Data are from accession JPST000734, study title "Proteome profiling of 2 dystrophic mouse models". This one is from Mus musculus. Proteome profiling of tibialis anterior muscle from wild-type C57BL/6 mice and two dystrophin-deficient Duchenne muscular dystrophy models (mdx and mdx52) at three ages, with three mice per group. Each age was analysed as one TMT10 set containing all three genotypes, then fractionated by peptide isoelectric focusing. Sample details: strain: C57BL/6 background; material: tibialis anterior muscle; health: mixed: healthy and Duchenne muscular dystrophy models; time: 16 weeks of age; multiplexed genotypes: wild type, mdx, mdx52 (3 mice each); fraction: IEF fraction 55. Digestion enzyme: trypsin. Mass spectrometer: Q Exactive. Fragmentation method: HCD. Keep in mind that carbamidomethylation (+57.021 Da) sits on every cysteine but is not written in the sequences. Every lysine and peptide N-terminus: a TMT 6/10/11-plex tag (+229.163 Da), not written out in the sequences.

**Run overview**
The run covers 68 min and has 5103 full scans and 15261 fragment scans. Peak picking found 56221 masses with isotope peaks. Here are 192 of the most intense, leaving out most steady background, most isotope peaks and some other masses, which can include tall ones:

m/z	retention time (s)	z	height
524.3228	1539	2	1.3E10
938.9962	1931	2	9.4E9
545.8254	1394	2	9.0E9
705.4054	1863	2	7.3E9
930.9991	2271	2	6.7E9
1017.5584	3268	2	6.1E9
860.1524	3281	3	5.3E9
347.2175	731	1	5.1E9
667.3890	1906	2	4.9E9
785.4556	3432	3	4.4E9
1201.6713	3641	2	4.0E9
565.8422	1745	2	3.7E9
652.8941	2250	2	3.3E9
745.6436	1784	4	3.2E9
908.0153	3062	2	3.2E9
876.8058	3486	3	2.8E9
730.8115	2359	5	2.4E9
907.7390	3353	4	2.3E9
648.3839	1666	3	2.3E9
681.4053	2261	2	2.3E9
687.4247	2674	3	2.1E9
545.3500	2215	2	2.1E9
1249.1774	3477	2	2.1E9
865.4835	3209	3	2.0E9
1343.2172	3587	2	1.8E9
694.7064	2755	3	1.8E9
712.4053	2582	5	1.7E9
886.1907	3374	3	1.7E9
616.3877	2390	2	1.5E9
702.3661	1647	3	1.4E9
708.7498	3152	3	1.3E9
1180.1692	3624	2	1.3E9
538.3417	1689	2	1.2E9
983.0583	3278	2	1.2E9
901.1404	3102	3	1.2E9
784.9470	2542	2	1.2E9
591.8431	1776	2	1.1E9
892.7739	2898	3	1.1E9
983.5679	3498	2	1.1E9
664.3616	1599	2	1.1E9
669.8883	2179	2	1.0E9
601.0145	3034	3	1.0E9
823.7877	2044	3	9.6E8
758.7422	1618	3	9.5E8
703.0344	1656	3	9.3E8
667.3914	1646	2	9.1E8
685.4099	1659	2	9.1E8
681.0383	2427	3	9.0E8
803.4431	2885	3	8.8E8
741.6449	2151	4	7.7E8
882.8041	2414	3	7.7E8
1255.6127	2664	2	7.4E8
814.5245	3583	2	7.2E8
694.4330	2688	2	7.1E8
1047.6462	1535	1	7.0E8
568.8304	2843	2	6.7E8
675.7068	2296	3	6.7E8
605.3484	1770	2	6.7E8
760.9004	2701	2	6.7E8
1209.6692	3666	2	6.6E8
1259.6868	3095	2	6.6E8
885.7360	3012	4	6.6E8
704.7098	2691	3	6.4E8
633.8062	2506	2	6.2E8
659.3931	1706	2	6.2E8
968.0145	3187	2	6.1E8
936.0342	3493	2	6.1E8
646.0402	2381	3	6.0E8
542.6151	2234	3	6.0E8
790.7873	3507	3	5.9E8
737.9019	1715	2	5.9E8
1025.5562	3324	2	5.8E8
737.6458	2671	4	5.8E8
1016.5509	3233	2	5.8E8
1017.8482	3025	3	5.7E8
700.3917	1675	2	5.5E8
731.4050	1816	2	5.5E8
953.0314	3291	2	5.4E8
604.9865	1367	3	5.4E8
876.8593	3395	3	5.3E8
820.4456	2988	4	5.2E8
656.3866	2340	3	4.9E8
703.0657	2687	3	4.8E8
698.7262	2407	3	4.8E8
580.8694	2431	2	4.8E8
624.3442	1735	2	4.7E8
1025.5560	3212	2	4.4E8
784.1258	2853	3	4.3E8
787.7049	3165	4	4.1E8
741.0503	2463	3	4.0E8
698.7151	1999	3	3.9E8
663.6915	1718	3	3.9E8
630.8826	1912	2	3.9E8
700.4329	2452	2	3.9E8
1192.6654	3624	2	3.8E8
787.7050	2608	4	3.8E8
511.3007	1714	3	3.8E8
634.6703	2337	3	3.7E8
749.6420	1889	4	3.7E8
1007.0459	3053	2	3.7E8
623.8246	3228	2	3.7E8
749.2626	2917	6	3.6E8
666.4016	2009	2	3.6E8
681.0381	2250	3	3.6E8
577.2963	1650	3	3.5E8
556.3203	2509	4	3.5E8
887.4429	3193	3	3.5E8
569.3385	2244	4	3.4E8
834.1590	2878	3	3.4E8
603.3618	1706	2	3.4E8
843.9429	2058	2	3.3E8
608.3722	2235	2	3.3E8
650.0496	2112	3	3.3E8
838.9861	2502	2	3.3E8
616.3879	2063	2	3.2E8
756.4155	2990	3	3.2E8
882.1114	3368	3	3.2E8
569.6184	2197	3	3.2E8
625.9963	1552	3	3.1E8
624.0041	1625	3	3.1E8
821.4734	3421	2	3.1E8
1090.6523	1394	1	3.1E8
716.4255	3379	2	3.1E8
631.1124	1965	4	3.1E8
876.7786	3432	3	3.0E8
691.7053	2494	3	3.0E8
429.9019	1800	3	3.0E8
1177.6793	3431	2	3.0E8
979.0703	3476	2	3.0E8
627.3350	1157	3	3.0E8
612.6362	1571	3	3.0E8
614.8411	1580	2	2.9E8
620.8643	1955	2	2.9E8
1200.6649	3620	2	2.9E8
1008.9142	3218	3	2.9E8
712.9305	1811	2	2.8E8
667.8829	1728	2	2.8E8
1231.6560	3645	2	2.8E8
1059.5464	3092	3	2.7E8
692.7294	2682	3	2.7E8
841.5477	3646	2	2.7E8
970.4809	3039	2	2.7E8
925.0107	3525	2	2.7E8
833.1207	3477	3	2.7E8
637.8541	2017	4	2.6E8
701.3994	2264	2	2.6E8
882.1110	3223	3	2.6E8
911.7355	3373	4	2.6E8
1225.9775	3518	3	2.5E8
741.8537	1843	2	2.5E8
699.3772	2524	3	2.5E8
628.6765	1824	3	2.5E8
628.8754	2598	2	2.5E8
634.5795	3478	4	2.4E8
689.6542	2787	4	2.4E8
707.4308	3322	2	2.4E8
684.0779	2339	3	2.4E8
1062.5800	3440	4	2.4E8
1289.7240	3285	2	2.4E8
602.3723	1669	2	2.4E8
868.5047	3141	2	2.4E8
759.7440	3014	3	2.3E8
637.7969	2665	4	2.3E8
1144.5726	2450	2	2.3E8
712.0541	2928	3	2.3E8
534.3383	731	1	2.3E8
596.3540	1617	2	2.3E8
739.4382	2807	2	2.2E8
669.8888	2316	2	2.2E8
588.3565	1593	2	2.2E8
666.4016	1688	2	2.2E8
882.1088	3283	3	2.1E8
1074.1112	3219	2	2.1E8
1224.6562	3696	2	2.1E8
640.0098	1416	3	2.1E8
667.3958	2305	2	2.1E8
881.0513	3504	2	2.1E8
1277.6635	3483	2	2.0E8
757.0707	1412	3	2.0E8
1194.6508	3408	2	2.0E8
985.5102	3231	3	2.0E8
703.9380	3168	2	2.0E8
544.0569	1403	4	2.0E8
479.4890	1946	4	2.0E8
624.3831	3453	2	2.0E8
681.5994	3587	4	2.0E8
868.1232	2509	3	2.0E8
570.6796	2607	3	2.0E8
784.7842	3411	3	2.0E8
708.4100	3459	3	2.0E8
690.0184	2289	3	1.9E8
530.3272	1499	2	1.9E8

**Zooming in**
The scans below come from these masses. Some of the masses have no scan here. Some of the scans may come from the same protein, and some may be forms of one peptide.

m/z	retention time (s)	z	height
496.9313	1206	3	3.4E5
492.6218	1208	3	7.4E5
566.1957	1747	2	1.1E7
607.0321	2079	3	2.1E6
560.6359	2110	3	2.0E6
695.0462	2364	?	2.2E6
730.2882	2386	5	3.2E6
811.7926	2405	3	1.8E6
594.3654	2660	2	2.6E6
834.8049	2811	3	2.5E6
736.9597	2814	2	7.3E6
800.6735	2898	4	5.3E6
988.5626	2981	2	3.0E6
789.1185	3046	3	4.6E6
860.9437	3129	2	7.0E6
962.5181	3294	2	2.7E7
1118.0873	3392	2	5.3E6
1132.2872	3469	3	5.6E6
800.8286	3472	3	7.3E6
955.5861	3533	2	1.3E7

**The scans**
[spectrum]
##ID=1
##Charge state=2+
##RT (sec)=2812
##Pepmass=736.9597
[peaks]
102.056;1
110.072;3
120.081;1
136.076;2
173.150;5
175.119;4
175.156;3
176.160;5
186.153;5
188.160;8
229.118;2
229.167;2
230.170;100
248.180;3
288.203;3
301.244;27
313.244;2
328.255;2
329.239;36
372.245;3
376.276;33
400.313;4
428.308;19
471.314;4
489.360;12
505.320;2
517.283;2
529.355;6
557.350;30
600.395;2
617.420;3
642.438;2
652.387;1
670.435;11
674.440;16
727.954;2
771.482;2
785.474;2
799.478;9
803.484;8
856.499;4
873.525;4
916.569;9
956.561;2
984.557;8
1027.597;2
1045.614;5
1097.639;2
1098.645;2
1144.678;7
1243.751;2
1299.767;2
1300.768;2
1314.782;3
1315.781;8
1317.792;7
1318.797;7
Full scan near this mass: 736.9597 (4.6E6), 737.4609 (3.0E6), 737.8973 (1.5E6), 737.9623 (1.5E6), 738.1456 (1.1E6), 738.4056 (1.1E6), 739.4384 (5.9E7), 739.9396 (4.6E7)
Match: VVELEGQLK
Match probability: 99%
Labelled peaks: 102.06 is immonium E, 229.12 is internal VE, 230.17 is intact tag, 301.24 is a1, 329.24 is b1, 376.28 is y1, 400.31 is a2, 428.31 is b2, 489.36 is y2, 529.36 is a3, 557.35 is b3, 600.40 is y3-NH3, 617.42 is y3, 642.44 is a4, 670.44 is b4, 674.44 is y4, 727.95 is parent-H2O(2+), 771.48 is a5, 785.47 is y5-H2O, 799.48 is b5, 803.48 is y5, 856.50 is b6, 916.57 is y6, 956.56 is a7, 984.56 is b7, 1027.60 is y7-H2O, 1045.61 is y7, 1097.64 is b8, 1098.65 is b8 isotope, 1144.68 is y8

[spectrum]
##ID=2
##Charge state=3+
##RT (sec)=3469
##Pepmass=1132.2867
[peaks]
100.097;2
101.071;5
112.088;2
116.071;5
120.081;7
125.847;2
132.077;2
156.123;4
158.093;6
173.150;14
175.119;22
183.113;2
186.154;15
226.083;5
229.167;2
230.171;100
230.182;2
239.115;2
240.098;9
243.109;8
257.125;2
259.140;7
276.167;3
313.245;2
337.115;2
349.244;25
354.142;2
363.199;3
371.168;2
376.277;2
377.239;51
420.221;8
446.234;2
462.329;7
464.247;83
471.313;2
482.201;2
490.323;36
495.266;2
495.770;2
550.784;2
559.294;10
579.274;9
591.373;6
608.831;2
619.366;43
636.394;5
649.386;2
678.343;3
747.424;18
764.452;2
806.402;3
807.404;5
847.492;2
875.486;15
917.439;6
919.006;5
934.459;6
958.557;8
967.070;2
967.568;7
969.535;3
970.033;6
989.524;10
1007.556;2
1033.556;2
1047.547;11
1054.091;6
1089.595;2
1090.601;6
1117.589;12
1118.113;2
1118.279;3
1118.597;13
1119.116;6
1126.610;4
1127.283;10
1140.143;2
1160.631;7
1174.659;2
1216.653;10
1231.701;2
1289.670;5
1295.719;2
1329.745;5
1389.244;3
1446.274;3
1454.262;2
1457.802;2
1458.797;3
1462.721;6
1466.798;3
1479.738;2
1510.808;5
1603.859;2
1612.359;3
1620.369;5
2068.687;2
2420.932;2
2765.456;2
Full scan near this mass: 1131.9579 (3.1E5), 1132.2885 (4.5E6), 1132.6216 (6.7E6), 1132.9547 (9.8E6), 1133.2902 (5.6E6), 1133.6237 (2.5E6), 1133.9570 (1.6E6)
Match: FLEQQNQVLQTKW(+3.99)ELLQQVDTSTR
Match probability: 90%
Labelled peaks: 101.07 is immonium Q, 112.09 is immonium R-NH3, 120.08 is immonium F, 158.09 is y1-NH3, 175.12 is y1, 230.17 is intact tag, 243.11 is internal QN, 257.13 is internal QQ, 259.14 is y2-NH3, 276.17 is y2, 349.24 is a1, 363.20 is y3, 371.17 is internal QQN, 377.24 is b1, 446.23 is y4-H2O, 462.33 is a2, 464.25 is y4, 490.32 is b2, 579.27 is y5, 591.37 is a3, 619.37 is b3, 649.39 is internal TKW(+3.99), 678.34 is y6, 747.42 is b4, 806.40 is y7, 847.49 is a5, 875.49 is b5, 917.44 is y8-NH3, 919.01 is y13(2+), 934.46 is y8, 958.56 is b12(2+), 969.54 is y14(2+), 970.03 is y14(2+) isotope, 989.52 is b6, 1033.56 is y15(2+), 1047.55 is y9, 1089.60 is a7, 1117.59 is b7, 1118.11 is b14(2+), 1118.60 is b7 isotope, 1126.61 is parent-NH3(3+), 1160.63 is y10, 1174.66 is b15(2+), 1216.65 is b8, 1289.67 is y11, 1329.75 is b9, 1457.80 is b10, 1458.80 is b10 isotope, 1462.72 is y12-NH3, 1479.74 is y12

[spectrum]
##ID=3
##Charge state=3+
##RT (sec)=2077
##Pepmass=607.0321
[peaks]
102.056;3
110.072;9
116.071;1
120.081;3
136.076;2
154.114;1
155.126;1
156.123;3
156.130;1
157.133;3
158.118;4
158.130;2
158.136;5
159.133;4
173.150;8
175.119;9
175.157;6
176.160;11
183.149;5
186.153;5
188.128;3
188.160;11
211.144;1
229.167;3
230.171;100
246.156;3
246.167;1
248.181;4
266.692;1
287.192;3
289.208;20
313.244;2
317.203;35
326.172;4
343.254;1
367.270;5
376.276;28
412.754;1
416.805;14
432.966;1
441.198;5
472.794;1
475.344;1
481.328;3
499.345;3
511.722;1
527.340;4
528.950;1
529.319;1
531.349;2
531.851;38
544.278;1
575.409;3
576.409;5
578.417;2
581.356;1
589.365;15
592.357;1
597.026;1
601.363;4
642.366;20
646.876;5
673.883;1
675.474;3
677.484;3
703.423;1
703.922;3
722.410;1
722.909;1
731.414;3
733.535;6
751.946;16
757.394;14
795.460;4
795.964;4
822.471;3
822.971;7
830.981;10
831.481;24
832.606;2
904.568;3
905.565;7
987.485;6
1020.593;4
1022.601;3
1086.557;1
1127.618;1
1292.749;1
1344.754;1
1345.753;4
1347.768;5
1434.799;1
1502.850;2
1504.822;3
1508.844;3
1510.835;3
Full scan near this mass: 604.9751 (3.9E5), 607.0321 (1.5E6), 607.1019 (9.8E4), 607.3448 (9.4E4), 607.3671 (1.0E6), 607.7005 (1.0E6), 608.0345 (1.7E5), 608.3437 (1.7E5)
Match: SPLDDTEVKK
Match probability: 99%
Labelled peaks: 102.06 is immonium E, 183.15 is internal PL-CO, 211.14 is internal PL, 230.17 is intact tag, 289.21 is a1, 317.20 is b1, 326.17 is internal PLD, 367.27 is y2(2+), 376.28 is y1, 416.81 is y3(2+), 441.20 is internal PLDD, 481.33 is y4(2+), 499.35 is a3, 527.34 is b3, 531.85 is y5(2+), 589.37 is y6(2+), 642.37 is b4, 646.88 is y7(2+), 703.42 is y8(2+), 722.41 is b9(2+), 722.91 is b9(2+) isotope, 733.54 is y2, 751.95 is y9(2+), 757.39 is b5, 832.61 is y3, 987.49 is b7, 1086.56 is b8, 1292.75 is y7

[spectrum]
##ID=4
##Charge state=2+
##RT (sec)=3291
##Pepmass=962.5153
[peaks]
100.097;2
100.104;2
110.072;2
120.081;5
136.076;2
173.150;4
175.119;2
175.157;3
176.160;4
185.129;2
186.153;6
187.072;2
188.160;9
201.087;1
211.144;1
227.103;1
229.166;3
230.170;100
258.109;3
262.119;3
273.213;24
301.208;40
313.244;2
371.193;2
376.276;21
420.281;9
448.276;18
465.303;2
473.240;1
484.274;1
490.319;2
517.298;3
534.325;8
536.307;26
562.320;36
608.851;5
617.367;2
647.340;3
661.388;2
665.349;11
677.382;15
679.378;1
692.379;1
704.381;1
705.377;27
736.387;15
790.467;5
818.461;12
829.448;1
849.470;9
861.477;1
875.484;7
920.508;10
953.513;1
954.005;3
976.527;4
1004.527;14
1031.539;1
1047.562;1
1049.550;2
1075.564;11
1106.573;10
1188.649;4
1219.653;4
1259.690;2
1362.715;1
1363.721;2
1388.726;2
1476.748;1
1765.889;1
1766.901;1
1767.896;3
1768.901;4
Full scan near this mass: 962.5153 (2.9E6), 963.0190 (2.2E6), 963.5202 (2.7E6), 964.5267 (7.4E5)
Match: AFNE(+14.02)LGEALAECK
Match probability: 90%
Labelled peaks: 120.08 is immonium F, 185.13 is internal AL, 187.07 is internal GE, 201.09 is internal EA, 230.17 is intact tag, 258.11 is internal NE(+14.02), 262.12 is internal FN, 273.21 is a1, 301.21 is b1, 371.19 is internal NE(+14.02)L, 376.28 is y1, 420.28 is a2, 448.28 is b2, 534.33 is a3, 536.31 is y2, 562.32 is b3, 647.34 is y3-H2O, 665.35 is y3, 677.38 is a4, 705.38 is b4, 736.39 is y4, 790.47 is a5, 818.46 is b5, 849.47 is y5, 875.48 is b6, 920.51 is y6, 953.51 is parent-H2O(2+), 954.01 is parent-NH3(2+), 976.53 is a7, 1004.53 is b7, 1031.54 is y7-H2O, 1047.56 is a8, 1049.55 is y7, 1075.56 is b8, 1106.57 is y8, 1188.65 is b9, 1219.65 is y9, 1259.69 is b10, 1362.72 is y10, 1363.72 is y10 isotope, 1388.73 is b11, 1476.75 is y11

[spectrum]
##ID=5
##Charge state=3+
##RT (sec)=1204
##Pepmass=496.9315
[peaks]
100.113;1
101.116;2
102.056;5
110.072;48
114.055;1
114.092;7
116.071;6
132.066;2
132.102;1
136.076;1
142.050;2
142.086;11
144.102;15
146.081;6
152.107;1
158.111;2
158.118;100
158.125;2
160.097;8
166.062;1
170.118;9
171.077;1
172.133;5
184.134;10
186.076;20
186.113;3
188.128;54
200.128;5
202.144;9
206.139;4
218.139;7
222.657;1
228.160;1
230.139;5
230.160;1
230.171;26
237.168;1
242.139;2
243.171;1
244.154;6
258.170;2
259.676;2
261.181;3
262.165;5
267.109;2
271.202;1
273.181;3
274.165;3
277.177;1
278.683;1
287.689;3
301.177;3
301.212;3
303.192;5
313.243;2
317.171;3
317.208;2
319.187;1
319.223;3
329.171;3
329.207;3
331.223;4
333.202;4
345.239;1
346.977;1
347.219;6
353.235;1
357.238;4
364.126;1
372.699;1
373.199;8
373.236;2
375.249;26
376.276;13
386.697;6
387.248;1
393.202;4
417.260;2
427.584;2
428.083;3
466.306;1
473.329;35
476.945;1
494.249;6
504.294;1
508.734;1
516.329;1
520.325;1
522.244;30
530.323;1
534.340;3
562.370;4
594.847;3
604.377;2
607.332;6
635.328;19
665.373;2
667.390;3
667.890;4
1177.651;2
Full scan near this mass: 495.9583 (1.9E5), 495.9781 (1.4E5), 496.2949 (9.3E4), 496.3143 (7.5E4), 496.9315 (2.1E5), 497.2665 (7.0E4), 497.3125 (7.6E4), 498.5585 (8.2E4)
Match: M(+31.99)EIHEDPK
Match probability: 90%
Labelled peaks: 102.06 is immonium E, 110.07 is immonium H, 230.17 is intact tag, 237.17 is y2(2+), 376.28 is y1, 386.70 is b4(2+), 393.20 is b1, 473.33 is y2, 494.25 is a2, 508.73 is b6(2+), 522.24 is b2, 607.33 is a3, 635.33 is b3

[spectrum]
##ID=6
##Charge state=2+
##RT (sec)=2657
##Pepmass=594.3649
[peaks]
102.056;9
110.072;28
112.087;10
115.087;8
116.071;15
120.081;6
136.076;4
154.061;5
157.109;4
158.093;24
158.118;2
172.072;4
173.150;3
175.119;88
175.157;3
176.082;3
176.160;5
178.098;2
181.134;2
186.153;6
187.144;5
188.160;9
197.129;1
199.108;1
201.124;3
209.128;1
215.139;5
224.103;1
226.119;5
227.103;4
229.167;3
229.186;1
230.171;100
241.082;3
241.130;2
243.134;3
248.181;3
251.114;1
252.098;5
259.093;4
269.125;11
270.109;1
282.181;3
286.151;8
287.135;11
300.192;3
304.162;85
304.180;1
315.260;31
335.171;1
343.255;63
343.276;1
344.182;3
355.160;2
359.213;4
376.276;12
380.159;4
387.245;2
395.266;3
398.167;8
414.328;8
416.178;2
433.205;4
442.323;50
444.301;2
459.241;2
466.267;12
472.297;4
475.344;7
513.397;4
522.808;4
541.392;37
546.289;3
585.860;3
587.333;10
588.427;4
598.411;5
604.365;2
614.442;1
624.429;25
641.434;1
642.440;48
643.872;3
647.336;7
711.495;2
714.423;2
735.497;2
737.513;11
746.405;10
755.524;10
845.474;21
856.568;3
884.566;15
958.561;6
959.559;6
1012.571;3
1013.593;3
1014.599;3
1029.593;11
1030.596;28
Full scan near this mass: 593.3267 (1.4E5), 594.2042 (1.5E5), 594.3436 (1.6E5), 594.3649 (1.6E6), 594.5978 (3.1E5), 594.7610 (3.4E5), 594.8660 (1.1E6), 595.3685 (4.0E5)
Match: LVVTIEER
Match probability: 99%
Labelled peaks: 102.06 is immonium E, 112.09 is immonium R-NH3, 157.11 is y1-H2O, 158.09 is y1-NH3, 175.12 is y1, 187.14 is internal TI-CO, 197.13 is internal TI-H2O, 201.12 is internal VT, 215.14 is internal TI, 230.17 is intact tag, 241.08 is internal EE-H2O, 243.13 is internal IE, 259.09 is internal EE, 282.18 is internal VVT-H2O, 286.15 is y2-H2O, 287.14 is y2-NH3, 300.19 is internal VVT, 304.16 is y2, 315.26 is a1, 343.26 is b1, 344.18 is internal TIE, 414.33 is a2, 416.18 is y3-NH3, 433.21 is y3, 442.32 is b2, 513.40 is a3, 541.39 is b3, 546.29 is y4, 614.44 is a4, 624.43 is b4-H2O, 642.44 is b4, 647.34 is y5, 737.51 is b5-H2O, 746.41 is y6, 755.52 is b5, 845.47 is y7, 856.57 is a6, 884.57 is b6

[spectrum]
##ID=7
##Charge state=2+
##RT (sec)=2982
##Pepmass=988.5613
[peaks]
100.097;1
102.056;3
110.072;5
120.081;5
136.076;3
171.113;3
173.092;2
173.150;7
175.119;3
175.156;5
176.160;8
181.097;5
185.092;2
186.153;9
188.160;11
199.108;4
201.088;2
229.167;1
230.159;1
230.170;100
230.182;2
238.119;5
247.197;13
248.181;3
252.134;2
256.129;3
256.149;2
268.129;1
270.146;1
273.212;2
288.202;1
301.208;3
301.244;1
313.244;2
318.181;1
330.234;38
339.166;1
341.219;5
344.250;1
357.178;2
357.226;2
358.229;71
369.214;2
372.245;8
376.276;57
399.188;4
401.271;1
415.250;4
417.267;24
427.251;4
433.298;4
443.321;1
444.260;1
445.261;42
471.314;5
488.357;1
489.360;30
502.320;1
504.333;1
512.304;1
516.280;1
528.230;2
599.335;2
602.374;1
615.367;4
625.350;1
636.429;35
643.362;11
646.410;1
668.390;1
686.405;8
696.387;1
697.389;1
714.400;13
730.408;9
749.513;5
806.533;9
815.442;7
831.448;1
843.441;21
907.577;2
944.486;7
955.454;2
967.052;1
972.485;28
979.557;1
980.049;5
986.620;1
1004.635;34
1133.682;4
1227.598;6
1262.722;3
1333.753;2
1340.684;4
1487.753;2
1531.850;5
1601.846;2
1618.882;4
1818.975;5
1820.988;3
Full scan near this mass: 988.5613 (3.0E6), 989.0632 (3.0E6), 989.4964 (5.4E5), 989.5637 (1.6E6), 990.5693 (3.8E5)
Match: QSPTAEEPTGIFLK
Match probability: 99%
Labelled peaks: 102.06 is immonium E, 120.08 is immonium F, 171.11 is internal GI, 173.09 is internal TA, 181.10 is internal PT-H2O, 185.09 is internal SP, 199.11 is internal PT, 201.09 is internal AE, 230.17 is intact tag, 238.12 is internal PTG-H2O, 252.13 is internal PTA-H2O, 256.13 is internal PTG, 270.15 is internal PTA, 318.18 is internal GIF, 330.23 is a1, 357.18 is internal SPTA, 358.23 is b1, 369.21 is internal PTGI, 376.28 is y1, 399.19 is internal PTAE, 417.27 is a2, 427.25 is b2-H2O, 445.26 is b2, 489.36 is y2, 516.28 is internal PTGIF, 528.23 is internal PTAEE, 615.37 is a4, 625.35 is b4-H2O, 636.43 is y3, 643.36 is b4, 686.41 is a5, 696.39 is b5-H2O, 714.40 is b5, 749.51 is y4, 806.53 is y5, 815.44 is a6, 843.44 is b6, 907.58 is y6, 944.49 is a7, 955.45 is b7-NH3, 972.49 is b7, 979.56 is parent-H2O(2+), 980.05 is parent-NH3(2+), 986.62 is y7-H2O, 1004.64 is y7, 1133.68 is y8, 1227.60 is b10, 1262.72 is y9, 1333.75 is y10, 1340.68 is b11, 1487.75 is b12, 1531.85 is y12, 1618.88 is y13

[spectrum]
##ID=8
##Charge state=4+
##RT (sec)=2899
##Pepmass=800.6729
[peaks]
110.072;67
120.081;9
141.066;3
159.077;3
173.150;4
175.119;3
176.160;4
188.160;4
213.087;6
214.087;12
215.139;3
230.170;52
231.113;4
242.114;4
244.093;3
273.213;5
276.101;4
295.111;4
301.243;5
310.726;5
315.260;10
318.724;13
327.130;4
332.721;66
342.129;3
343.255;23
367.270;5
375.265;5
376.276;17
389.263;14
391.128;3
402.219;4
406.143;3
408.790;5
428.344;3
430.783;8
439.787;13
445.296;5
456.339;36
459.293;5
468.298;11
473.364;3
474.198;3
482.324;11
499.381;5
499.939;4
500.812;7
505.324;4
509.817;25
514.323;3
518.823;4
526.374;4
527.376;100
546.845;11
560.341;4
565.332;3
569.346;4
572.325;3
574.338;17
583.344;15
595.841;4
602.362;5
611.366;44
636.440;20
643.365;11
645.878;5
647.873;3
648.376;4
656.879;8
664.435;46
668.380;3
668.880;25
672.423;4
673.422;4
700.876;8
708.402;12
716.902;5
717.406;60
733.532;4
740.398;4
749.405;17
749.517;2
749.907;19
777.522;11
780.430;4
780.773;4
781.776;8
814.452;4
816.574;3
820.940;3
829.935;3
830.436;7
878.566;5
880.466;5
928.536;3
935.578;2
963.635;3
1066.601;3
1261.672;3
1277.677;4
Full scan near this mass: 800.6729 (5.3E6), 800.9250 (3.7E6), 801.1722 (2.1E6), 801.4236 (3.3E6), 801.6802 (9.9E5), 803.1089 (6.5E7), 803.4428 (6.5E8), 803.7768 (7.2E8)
Match: ILAHLTGTEFM(+15.99)QDPDEEFM(+15.99)KK
Match probability: 99%
Labelled peaks: 110.07 is immonium H, 120.08 is immonium F, 141.07 is internal TG-H2O, 159.08 is internal TG, 213.09 is internal DP, 215.14 is internal LT, 230.17 is intact tag, 244.09 is internal QD, 276.10 is internal M(+15.99)Q, 295.11 is internal FM(+15.99), 315.26 is a1, 332.72 is b4(2+), 342.13 is internal PDE, 343.26 is b1, 367.27 is y2(2+), 376.28 is y1, 389.26 is b5(2+), 391.13 is internal M(+15.99)QD, 428.34 is a2, 430.78 is b6-H2O(2+), 439.79 is b6(2+), 456.34 is b2, 459.29 is b7-H2O(2+), 468.30 is b7(2+), 482.32 is y4-CH4SO(2+), 499.38 is a3, 499.94 is y8(3+), 509.82 is b8-H2O(2+), 514.32 is y4(2+), 518.82 is b8(2+), 527.38 is b3, 574.34 is b9-H2O(2+), 583.34 is b9(2+), 611.37 is y6-CH4SO(2+), 636.44 is a4, 643.37 is y6(2+), 647.87 is b10-H2O(2+), 648.38 is b10-H2O(2+) isotope, 656.88 is b10(2+), 664.44 is b4, 668.88 is y7-CH4SO(2+), 700.88 is y7(2+), 717.41 is y8-CH4SO(2+), 733.53 is y2, 740.40 is y8-H2O(2+), 749.41 is y8(2+), 749.91 is y8(2+) isotope, 777.52 is b5, 816.57 is y3-CH4SO, 878.57 is b6, 963.64 is y4-CH4SO

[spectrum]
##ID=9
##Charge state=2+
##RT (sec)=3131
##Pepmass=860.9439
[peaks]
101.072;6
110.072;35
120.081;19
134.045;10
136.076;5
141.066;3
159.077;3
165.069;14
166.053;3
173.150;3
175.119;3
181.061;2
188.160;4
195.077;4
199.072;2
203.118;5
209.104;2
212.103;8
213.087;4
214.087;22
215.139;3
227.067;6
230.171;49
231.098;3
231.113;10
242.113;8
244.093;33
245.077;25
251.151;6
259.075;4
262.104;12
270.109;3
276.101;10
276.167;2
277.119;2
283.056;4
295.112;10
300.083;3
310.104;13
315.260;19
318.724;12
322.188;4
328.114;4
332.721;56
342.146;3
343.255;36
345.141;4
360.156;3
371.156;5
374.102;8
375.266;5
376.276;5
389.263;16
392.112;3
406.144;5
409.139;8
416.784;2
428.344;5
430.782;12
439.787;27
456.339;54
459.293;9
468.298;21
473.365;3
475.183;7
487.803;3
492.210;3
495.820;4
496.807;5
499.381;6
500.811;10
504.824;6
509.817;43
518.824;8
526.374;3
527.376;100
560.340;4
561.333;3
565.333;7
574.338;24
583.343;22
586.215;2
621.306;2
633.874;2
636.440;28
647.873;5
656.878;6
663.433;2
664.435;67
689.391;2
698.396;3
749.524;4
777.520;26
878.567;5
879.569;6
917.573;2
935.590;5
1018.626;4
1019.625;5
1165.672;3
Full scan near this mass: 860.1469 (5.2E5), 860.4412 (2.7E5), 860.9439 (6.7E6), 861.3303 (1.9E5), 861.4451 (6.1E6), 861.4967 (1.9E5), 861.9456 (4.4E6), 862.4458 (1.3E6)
Relative to scan 8, the neutral mass is about 1478.79 Da lighter. Shared peaks include that scan's b4, b5, b6, b6(2+), b7(2+), b8(2+), b9(2+) and b10(2+).
Match: ILAHLTGTEFM(+15.99)QD
Match probability: 99%
Labelled peaks: 101.07 is immonium Q, 110.07 is immonium H, 120.08 is immonium F, 134.05 is y1, 141.07 is internal TG-H2O, 159.08 is internal TG, 209.10 is internal AH, 213.09 is internal TE-H2O, 215.14 is internal LT, 230.17 is intact tag, 231.10 is internal TE, 244.09 is y2-H2O, 245.08 is y2-NH3, 251.15 is internal HL, 262.10 is y2, 276.10 is internal M(+15.99)Q, 277.12 is internal EF, 295.11 is internal FM(+15.99), 315.26 is a1, 322.19 is internal LAH, 343.26 is b1, 345.14 is y3-CH4SO, 392.11 is y3-NH3, 409.14 is y3, 428.34 is a2, 430.78 is b6-H2O(2+), 439.79 is b6(2+), 456.34 is b2, 459.29 is b7-H2O(2+), 468.30 is b7(2+), 492.21 is y4-CH4SO, 499.38 is a3, 509.82 is b8-H2O(2+), 518.82 is b8(2+), 527.38 is b3, 574.34 is b9-H2O(2+), 583.34 is b9(2+), 636.44 is a4, 647.87 is b10-H2O(2+), 656.88 is b10(2+), 664.44 is b4, 749.52 is a5, 777.52 is b5, 878.57 is b6, 917.57 is b7-H2O, 935.59 is b7, 1018.63 is b8-H2O, 1019.63 is b8-H2O isotope, 1165.67 is b9

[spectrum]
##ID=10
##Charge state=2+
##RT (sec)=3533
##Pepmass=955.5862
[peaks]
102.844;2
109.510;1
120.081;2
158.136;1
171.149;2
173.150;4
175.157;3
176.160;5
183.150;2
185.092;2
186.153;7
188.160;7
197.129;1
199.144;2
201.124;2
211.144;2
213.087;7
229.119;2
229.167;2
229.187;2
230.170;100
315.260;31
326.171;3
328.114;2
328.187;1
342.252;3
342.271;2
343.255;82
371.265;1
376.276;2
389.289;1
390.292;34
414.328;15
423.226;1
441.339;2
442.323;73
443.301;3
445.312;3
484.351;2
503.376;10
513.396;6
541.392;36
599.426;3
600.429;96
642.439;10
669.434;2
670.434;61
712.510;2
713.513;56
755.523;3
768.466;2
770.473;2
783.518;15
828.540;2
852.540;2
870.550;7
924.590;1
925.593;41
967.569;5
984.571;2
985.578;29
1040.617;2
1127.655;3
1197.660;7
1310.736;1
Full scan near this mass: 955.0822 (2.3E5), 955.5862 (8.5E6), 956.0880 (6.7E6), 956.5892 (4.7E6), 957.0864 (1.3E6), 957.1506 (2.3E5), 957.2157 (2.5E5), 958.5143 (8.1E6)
Match: no reliable match

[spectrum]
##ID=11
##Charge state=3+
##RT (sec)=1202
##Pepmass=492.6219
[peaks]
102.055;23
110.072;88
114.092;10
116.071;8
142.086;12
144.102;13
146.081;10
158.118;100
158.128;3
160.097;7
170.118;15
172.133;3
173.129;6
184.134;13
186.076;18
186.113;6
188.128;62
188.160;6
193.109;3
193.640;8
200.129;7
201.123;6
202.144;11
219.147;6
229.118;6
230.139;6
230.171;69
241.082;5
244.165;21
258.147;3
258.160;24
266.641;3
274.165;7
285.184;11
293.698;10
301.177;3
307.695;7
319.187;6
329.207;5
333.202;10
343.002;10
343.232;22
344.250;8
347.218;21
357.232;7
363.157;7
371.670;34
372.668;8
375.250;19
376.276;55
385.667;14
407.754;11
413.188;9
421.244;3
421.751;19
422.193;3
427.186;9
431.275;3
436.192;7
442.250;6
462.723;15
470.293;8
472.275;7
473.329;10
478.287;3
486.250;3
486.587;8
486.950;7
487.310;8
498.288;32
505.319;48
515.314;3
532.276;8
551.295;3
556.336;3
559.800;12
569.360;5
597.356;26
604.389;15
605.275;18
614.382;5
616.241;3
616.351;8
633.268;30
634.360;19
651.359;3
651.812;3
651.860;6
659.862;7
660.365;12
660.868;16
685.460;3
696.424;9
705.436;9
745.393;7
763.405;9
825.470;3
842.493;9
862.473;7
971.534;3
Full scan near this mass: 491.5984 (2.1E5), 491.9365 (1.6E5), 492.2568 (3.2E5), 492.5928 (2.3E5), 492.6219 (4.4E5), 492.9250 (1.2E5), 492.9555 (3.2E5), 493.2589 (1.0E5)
Match: REVVEEEK
Match probability: 99%
Labelled peaks: 102.06 is immonium E, 193.64 is b1(2+), 230.17 is intact tag, 258.16 is b2(2+), 307.70 is b3(2+), 357.23 is b4(2+), 376.28 is y1, 421.75 is b5(2+), 486.95 is parent-NH3(3+), 487.31 is y2-H2O, 498.29 is b2-NH3, 505.32 is y2, 515.31 is b2, 597.36 is b3-NH3, 614.38 is b3, 616.35 is y3-H2O, 634.36 is y3, 696.42 is b4-NH3, 745.39 is y4-H2O, 763.41 is y4, 825.47 is b5-NH3, 842.49 is b5, 862.47 is y5, 971.53 is b6

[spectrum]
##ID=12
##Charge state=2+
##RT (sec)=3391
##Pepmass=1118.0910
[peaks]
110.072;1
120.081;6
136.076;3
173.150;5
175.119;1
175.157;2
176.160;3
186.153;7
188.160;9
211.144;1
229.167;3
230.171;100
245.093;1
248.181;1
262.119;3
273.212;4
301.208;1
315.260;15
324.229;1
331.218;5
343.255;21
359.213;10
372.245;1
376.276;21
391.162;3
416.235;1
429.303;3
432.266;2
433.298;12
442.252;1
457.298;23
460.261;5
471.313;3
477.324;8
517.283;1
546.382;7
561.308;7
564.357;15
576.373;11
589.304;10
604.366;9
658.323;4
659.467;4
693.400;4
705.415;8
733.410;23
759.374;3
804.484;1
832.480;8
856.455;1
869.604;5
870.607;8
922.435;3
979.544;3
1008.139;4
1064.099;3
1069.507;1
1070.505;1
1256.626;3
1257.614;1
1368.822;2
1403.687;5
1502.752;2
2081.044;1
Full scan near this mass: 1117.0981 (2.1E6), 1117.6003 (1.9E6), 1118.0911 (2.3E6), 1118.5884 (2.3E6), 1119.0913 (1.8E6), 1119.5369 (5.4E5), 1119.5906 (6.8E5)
Match: INFEVFTD(-18.01)TTYESTK
Match probability: 55%
Next best: INFEVFT(-18.01)DTTYESTK - 15%; INFEVFTDT(-18.01)TYESTK - 10%; INFEVFTDTT(-18.01)YESTK - 10%
The doubt is over which residue is modified.
Labelled peaks (best match): 120.08 is immonium F, 136.08 is immonium Y, 230.17 is intact tag, 262.12 is internal NF, 315.26 is a1, 343.26 is b1, 376.28 is y1, 391.16 is internal NFE, 429.30 is a2, 457.30 is b2, 477.32 is y2, 564.36 is y3, 576.37 is a3, 604.37 is b3, 693.40 is y4, 705.42 is a4, 733.41 is b4, 804.48 is a5, 832.48 is b5, 856.46 is y5, 979.54 is b6, 1256.63 is y9, 1403.69 is y10, 1502.75 is y11

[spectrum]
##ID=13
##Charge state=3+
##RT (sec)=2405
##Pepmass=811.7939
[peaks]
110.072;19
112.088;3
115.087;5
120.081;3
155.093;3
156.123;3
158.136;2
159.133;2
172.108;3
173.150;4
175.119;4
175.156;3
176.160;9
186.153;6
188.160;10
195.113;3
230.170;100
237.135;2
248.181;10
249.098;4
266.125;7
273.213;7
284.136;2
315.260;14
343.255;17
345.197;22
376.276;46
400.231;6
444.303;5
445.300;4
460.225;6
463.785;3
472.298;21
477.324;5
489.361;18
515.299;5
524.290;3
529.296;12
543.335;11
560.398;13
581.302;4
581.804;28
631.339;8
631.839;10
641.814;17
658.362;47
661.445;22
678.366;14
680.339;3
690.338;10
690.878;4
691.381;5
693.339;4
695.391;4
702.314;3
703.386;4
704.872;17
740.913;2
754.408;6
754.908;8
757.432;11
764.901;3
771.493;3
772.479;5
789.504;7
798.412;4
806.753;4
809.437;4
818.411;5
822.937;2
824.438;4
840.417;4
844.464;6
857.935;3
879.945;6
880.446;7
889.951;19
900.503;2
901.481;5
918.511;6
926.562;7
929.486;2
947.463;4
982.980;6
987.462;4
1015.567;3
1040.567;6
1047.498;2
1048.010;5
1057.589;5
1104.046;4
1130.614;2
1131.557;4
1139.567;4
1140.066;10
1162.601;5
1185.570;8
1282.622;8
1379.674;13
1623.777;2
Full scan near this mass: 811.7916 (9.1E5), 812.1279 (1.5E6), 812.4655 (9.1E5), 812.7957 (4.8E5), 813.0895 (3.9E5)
Match: N(+0.98)DTKEDVFVHQTAIK
Match probability: 99%
Labelled peaks: 110.07 is immonium H, 120.08 is immonium F, 230.17 is intact tag, 345.20 is b1, 376.28 is y1, 460.23 is b2, 463.79 is y6(2+), 489.36 is y2, 524.29 is b5(2+), 560.40 is y3, 581.80 is b6(2+), 631.34 is b7(2+), 631.84 is b7(2+) isotope, 661.45 is y4, 703.39 is internal DTKE, 704.87 is b8(2+), 754.41 is b9(2+), 754.91 is b9(2+) isotope, 771.49 is y5-H2O, 772.48 is y5-NH3, 789.50 is y5, 822.94 is b10(2+), 926.56 is y6, 1162.60 is b6

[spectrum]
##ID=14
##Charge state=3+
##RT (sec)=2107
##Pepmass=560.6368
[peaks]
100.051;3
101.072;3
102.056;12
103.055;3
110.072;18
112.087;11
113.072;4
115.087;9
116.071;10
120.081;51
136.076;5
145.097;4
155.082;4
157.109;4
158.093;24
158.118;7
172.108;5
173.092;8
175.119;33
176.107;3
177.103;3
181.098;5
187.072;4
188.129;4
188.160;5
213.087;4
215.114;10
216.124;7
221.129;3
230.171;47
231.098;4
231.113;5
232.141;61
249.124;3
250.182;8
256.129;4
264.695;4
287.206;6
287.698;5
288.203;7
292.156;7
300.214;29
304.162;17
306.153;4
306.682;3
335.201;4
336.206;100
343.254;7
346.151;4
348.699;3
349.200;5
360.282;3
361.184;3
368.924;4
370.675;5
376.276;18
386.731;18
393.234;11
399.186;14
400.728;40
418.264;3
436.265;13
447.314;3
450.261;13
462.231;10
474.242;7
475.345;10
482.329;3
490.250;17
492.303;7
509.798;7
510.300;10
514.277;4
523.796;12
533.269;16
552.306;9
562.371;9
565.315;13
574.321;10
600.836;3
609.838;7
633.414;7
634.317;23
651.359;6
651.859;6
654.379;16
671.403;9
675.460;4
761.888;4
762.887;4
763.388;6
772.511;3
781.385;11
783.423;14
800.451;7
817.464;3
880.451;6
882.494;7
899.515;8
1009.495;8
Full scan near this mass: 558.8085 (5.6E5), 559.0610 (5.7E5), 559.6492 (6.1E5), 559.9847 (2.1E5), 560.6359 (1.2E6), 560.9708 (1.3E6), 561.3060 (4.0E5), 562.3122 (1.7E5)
Match: LRGDEVFTATEGR
Match probability: 99%
Labelled peaks: 102.06 is immonium E, 112.09 is immonium R-NH3, 120.08 is immonium F, 145.10 is internal TA-CO, 155.08 is internal TA-H2O, 157.11 is y1-H2O, 158.09 is y1-NH3, 173.09 is internal TA, 175.12 is y1, 181.10 is y3(2+), 187.07 is internal EG, 213.09 is internal TE-H2O, 215.11 is y2-NH3, 221.13 is internal FT-CO, 230.17 is intact tag, 231.10 is internal TE, 231.11 is internal FT-H2O, 232.14 is y2, 249.12 is internal FT, 250.18 is b2(2+), 336.21 is b4(2+), 343.25 is b1, 361.18 is y3, 400.73 is b5(2+), 450.26 is b6(2+), 462.23 is y4, 482.33 is b2-NH3, 523.80 is b7(2+), 533.27 is y5, 565.32 is b8-H2O(2+), 574.32 is b8(2+), 600.84 is b9-H2O(2+), 609.84 is b9(2+), 634.32 is y6, 651.36 is b10-H2O(2+), 651.86 is b10-H2O(2+) isotope, 654.38 is b4-NH3, 671.40 is b4, 781.39 is y7, 783.42 is b5-NH3, 800.45 is b5, 880.45 is y8, 882.49 is b6-NH3, 899.52 is b6, 1009.50 is y9

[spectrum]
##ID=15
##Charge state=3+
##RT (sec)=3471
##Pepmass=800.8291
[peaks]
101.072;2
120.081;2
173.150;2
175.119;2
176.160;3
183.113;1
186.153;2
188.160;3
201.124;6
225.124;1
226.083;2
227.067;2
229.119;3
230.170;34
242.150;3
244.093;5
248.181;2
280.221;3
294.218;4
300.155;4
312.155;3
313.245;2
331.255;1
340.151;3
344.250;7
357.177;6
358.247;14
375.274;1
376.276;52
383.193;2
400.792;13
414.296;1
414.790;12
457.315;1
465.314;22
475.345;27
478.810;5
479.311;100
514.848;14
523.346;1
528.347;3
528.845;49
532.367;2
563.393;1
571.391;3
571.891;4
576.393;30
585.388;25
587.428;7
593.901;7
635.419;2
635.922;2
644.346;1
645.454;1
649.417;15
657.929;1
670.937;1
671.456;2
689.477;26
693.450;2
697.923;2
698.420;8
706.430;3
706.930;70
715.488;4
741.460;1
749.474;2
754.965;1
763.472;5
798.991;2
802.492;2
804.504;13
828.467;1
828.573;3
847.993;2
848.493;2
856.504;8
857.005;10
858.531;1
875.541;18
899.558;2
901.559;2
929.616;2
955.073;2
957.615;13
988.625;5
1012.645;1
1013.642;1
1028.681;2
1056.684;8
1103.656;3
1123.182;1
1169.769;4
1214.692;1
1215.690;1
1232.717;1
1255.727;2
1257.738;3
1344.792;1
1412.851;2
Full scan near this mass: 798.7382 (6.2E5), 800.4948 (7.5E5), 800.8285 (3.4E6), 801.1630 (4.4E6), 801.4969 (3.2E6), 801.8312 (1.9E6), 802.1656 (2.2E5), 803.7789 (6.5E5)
Match: KQLEVLQDIADLTVK
Match probability: 99%
Labelled peaks: 101.07 is immonium Q, 183.11 is internal TV-H2O, 201.12 is internal TV, 229.12 is internal EV, 230.17 is intact tag, 242.15 is internal QL, 244.09 is internal QD, 294.22 is b1(2+), 300.16 is internal DIA, 357.18 is internal LQD, 358.25 is b2(2+), 376.28 is y1, 414.79 is b3(2+), 475.35 is y2, 479.31 is b4(2+), 528.85 is b5(2+), 576.39 is y3, 585.39 is b6(2+), 587.43 is b1, 649.42 is b7(2+), 689.48 is y4, 697.92 is b8-H2O(2+), 698.42 is b8-NH3(2+), 706.93 is b8(2+), 715.49 is b2, 754.97 is b9-NH3(2+), 763.47 is b9(2+), 798.99 is b10(2+), 804.50 is y5, 828.57 is b3, 847.99 is b11-NH3(2+), 848.49 is b11-NH3(2+) isotope, 856.50 is b11(2+), 857.01 is b11(2+) isotope, 875.54 is y6, 929.62 is a4, 957.62 is b4, 988.63 is y7, 1056.68 is b5, 1103.66 is y8, 1169.77 is b6, 1214.69 is y9-NH3, 1215.69 is y9-NH3 isotope, 1344.79 is y10, 1412.85 is b8

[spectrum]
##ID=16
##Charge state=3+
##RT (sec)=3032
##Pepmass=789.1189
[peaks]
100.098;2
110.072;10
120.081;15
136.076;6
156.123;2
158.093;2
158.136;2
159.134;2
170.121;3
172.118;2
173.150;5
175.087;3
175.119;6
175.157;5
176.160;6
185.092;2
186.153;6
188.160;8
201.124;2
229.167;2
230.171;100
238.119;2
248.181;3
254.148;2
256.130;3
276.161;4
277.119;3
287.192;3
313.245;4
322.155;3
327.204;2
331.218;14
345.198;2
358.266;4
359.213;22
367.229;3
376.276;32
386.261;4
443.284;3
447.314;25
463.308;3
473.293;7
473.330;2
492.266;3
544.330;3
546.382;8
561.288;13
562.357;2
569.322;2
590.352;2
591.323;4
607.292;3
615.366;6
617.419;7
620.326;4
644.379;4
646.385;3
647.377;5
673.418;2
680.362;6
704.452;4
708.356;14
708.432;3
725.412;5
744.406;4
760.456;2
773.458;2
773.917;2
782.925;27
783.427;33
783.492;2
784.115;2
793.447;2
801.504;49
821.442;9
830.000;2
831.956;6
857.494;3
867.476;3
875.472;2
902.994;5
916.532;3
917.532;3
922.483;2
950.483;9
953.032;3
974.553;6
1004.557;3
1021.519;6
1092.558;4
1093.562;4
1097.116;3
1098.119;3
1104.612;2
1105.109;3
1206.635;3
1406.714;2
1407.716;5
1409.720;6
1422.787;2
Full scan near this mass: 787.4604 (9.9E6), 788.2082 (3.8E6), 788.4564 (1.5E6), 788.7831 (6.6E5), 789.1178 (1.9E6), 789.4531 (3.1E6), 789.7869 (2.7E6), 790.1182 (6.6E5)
Match: EW(+15.99)FLEAAKDPSAVAK
Match probability: 90%
Labelled peaks: 120.08 is immonium F, 185.09 is internal PS, 230.17 is intact tag, 238.12 is internal PSA-H2O, 256.13 is internal PSA, 331.22 is a1, 358.27 is y1-H2O, 359.21 is b1, 376.28 is y1, 447.31 is y2, 473.29 is internal KD, 544.33 is internal AKD, 546.38 is y3, 561.29 is b2, 615.37 is internal AAKD, 617.42 is y4, 680.36 is a3, 704.45 is y5, 708.36 is b3, 708.43 is y10(2+), 725.41 is b8(2+), 773.92 is b9-H2O(2+), 782.93 is b9(2+), 783.43 is b9(2+) isotope, 783.49 is y6-H2O, 793.45 is a4, 801.50 is y6, 821.44 is b4, 916.53 is y7, 917.53 is y7 isotope, 922.48 is a5, 950.48 is b5, 1021.52 is b6, 1092.56 is b7, 1093.56 is b7 isotope

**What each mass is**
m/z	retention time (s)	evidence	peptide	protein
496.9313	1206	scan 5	M(+31.99)EIHEDPK	Mybpc2
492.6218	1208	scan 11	REVVEEEK	Mybpc2
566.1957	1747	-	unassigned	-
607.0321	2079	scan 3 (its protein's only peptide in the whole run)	SPLDDTEVKK	Vapb (rests on one peptide)
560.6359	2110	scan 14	LRGDEVFTATEGR	Mybpc2
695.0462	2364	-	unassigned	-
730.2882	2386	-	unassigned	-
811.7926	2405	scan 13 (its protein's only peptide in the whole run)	N(+0.98)DTKEDVFVHQTAIK	Ybx1 (or a close relative) (rests on one peptide)
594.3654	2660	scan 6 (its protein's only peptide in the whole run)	LVVTIEER	Gbp3 (rests on one peptide)
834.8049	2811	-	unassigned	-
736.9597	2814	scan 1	VVELEGQLK	Uaca
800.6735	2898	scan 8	ILAHLTGTEFM(+15.99)QDPDEEFM(+15.99)KK	Pdlim7
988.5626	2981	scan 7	QSPTAEEPTGIFLK	Mybpc2
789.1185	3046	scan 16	EW(+15.99)FLEAAKDPSAVAK	Gpi
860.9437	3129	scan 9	ILAHLTGTEFM(+15.99)QD	Pdlim7
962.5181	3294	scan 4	AFNE(+14.02)LGEALAECK	Mybpc2
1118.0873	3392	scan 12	INFEVFTD(-18.01)TTYESTK (site uncertain)	Mybpc2
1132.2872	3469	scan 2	FLEQQNQVLQTKW(+3.99)ELLQQVDTSTR	KRT1 of Homo sapiens (or a close relative), a contaminant
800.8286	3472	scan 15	KQLEVLQDIADLTVK	Mybpc2
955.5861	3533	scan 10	unassigned	-

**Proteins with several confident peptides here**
- Scans 4, 5, 7, 11, 12, 14 and 15: 7 peptides of Myosin-binding protein C, fast-type (Mybpc2, Q5XKE0). These scans cover residues 39-52, 187-194, 432-446, 574-586, 683-697, 1081-1088 and 1117-1129 of its 1136 residues.
- Scans 8 and 9: 2 peptides of PDZ and LIM domain protein 7 (Pdlim7, Q3TJD7). These scans cover residues 169-189 of its 457 residues.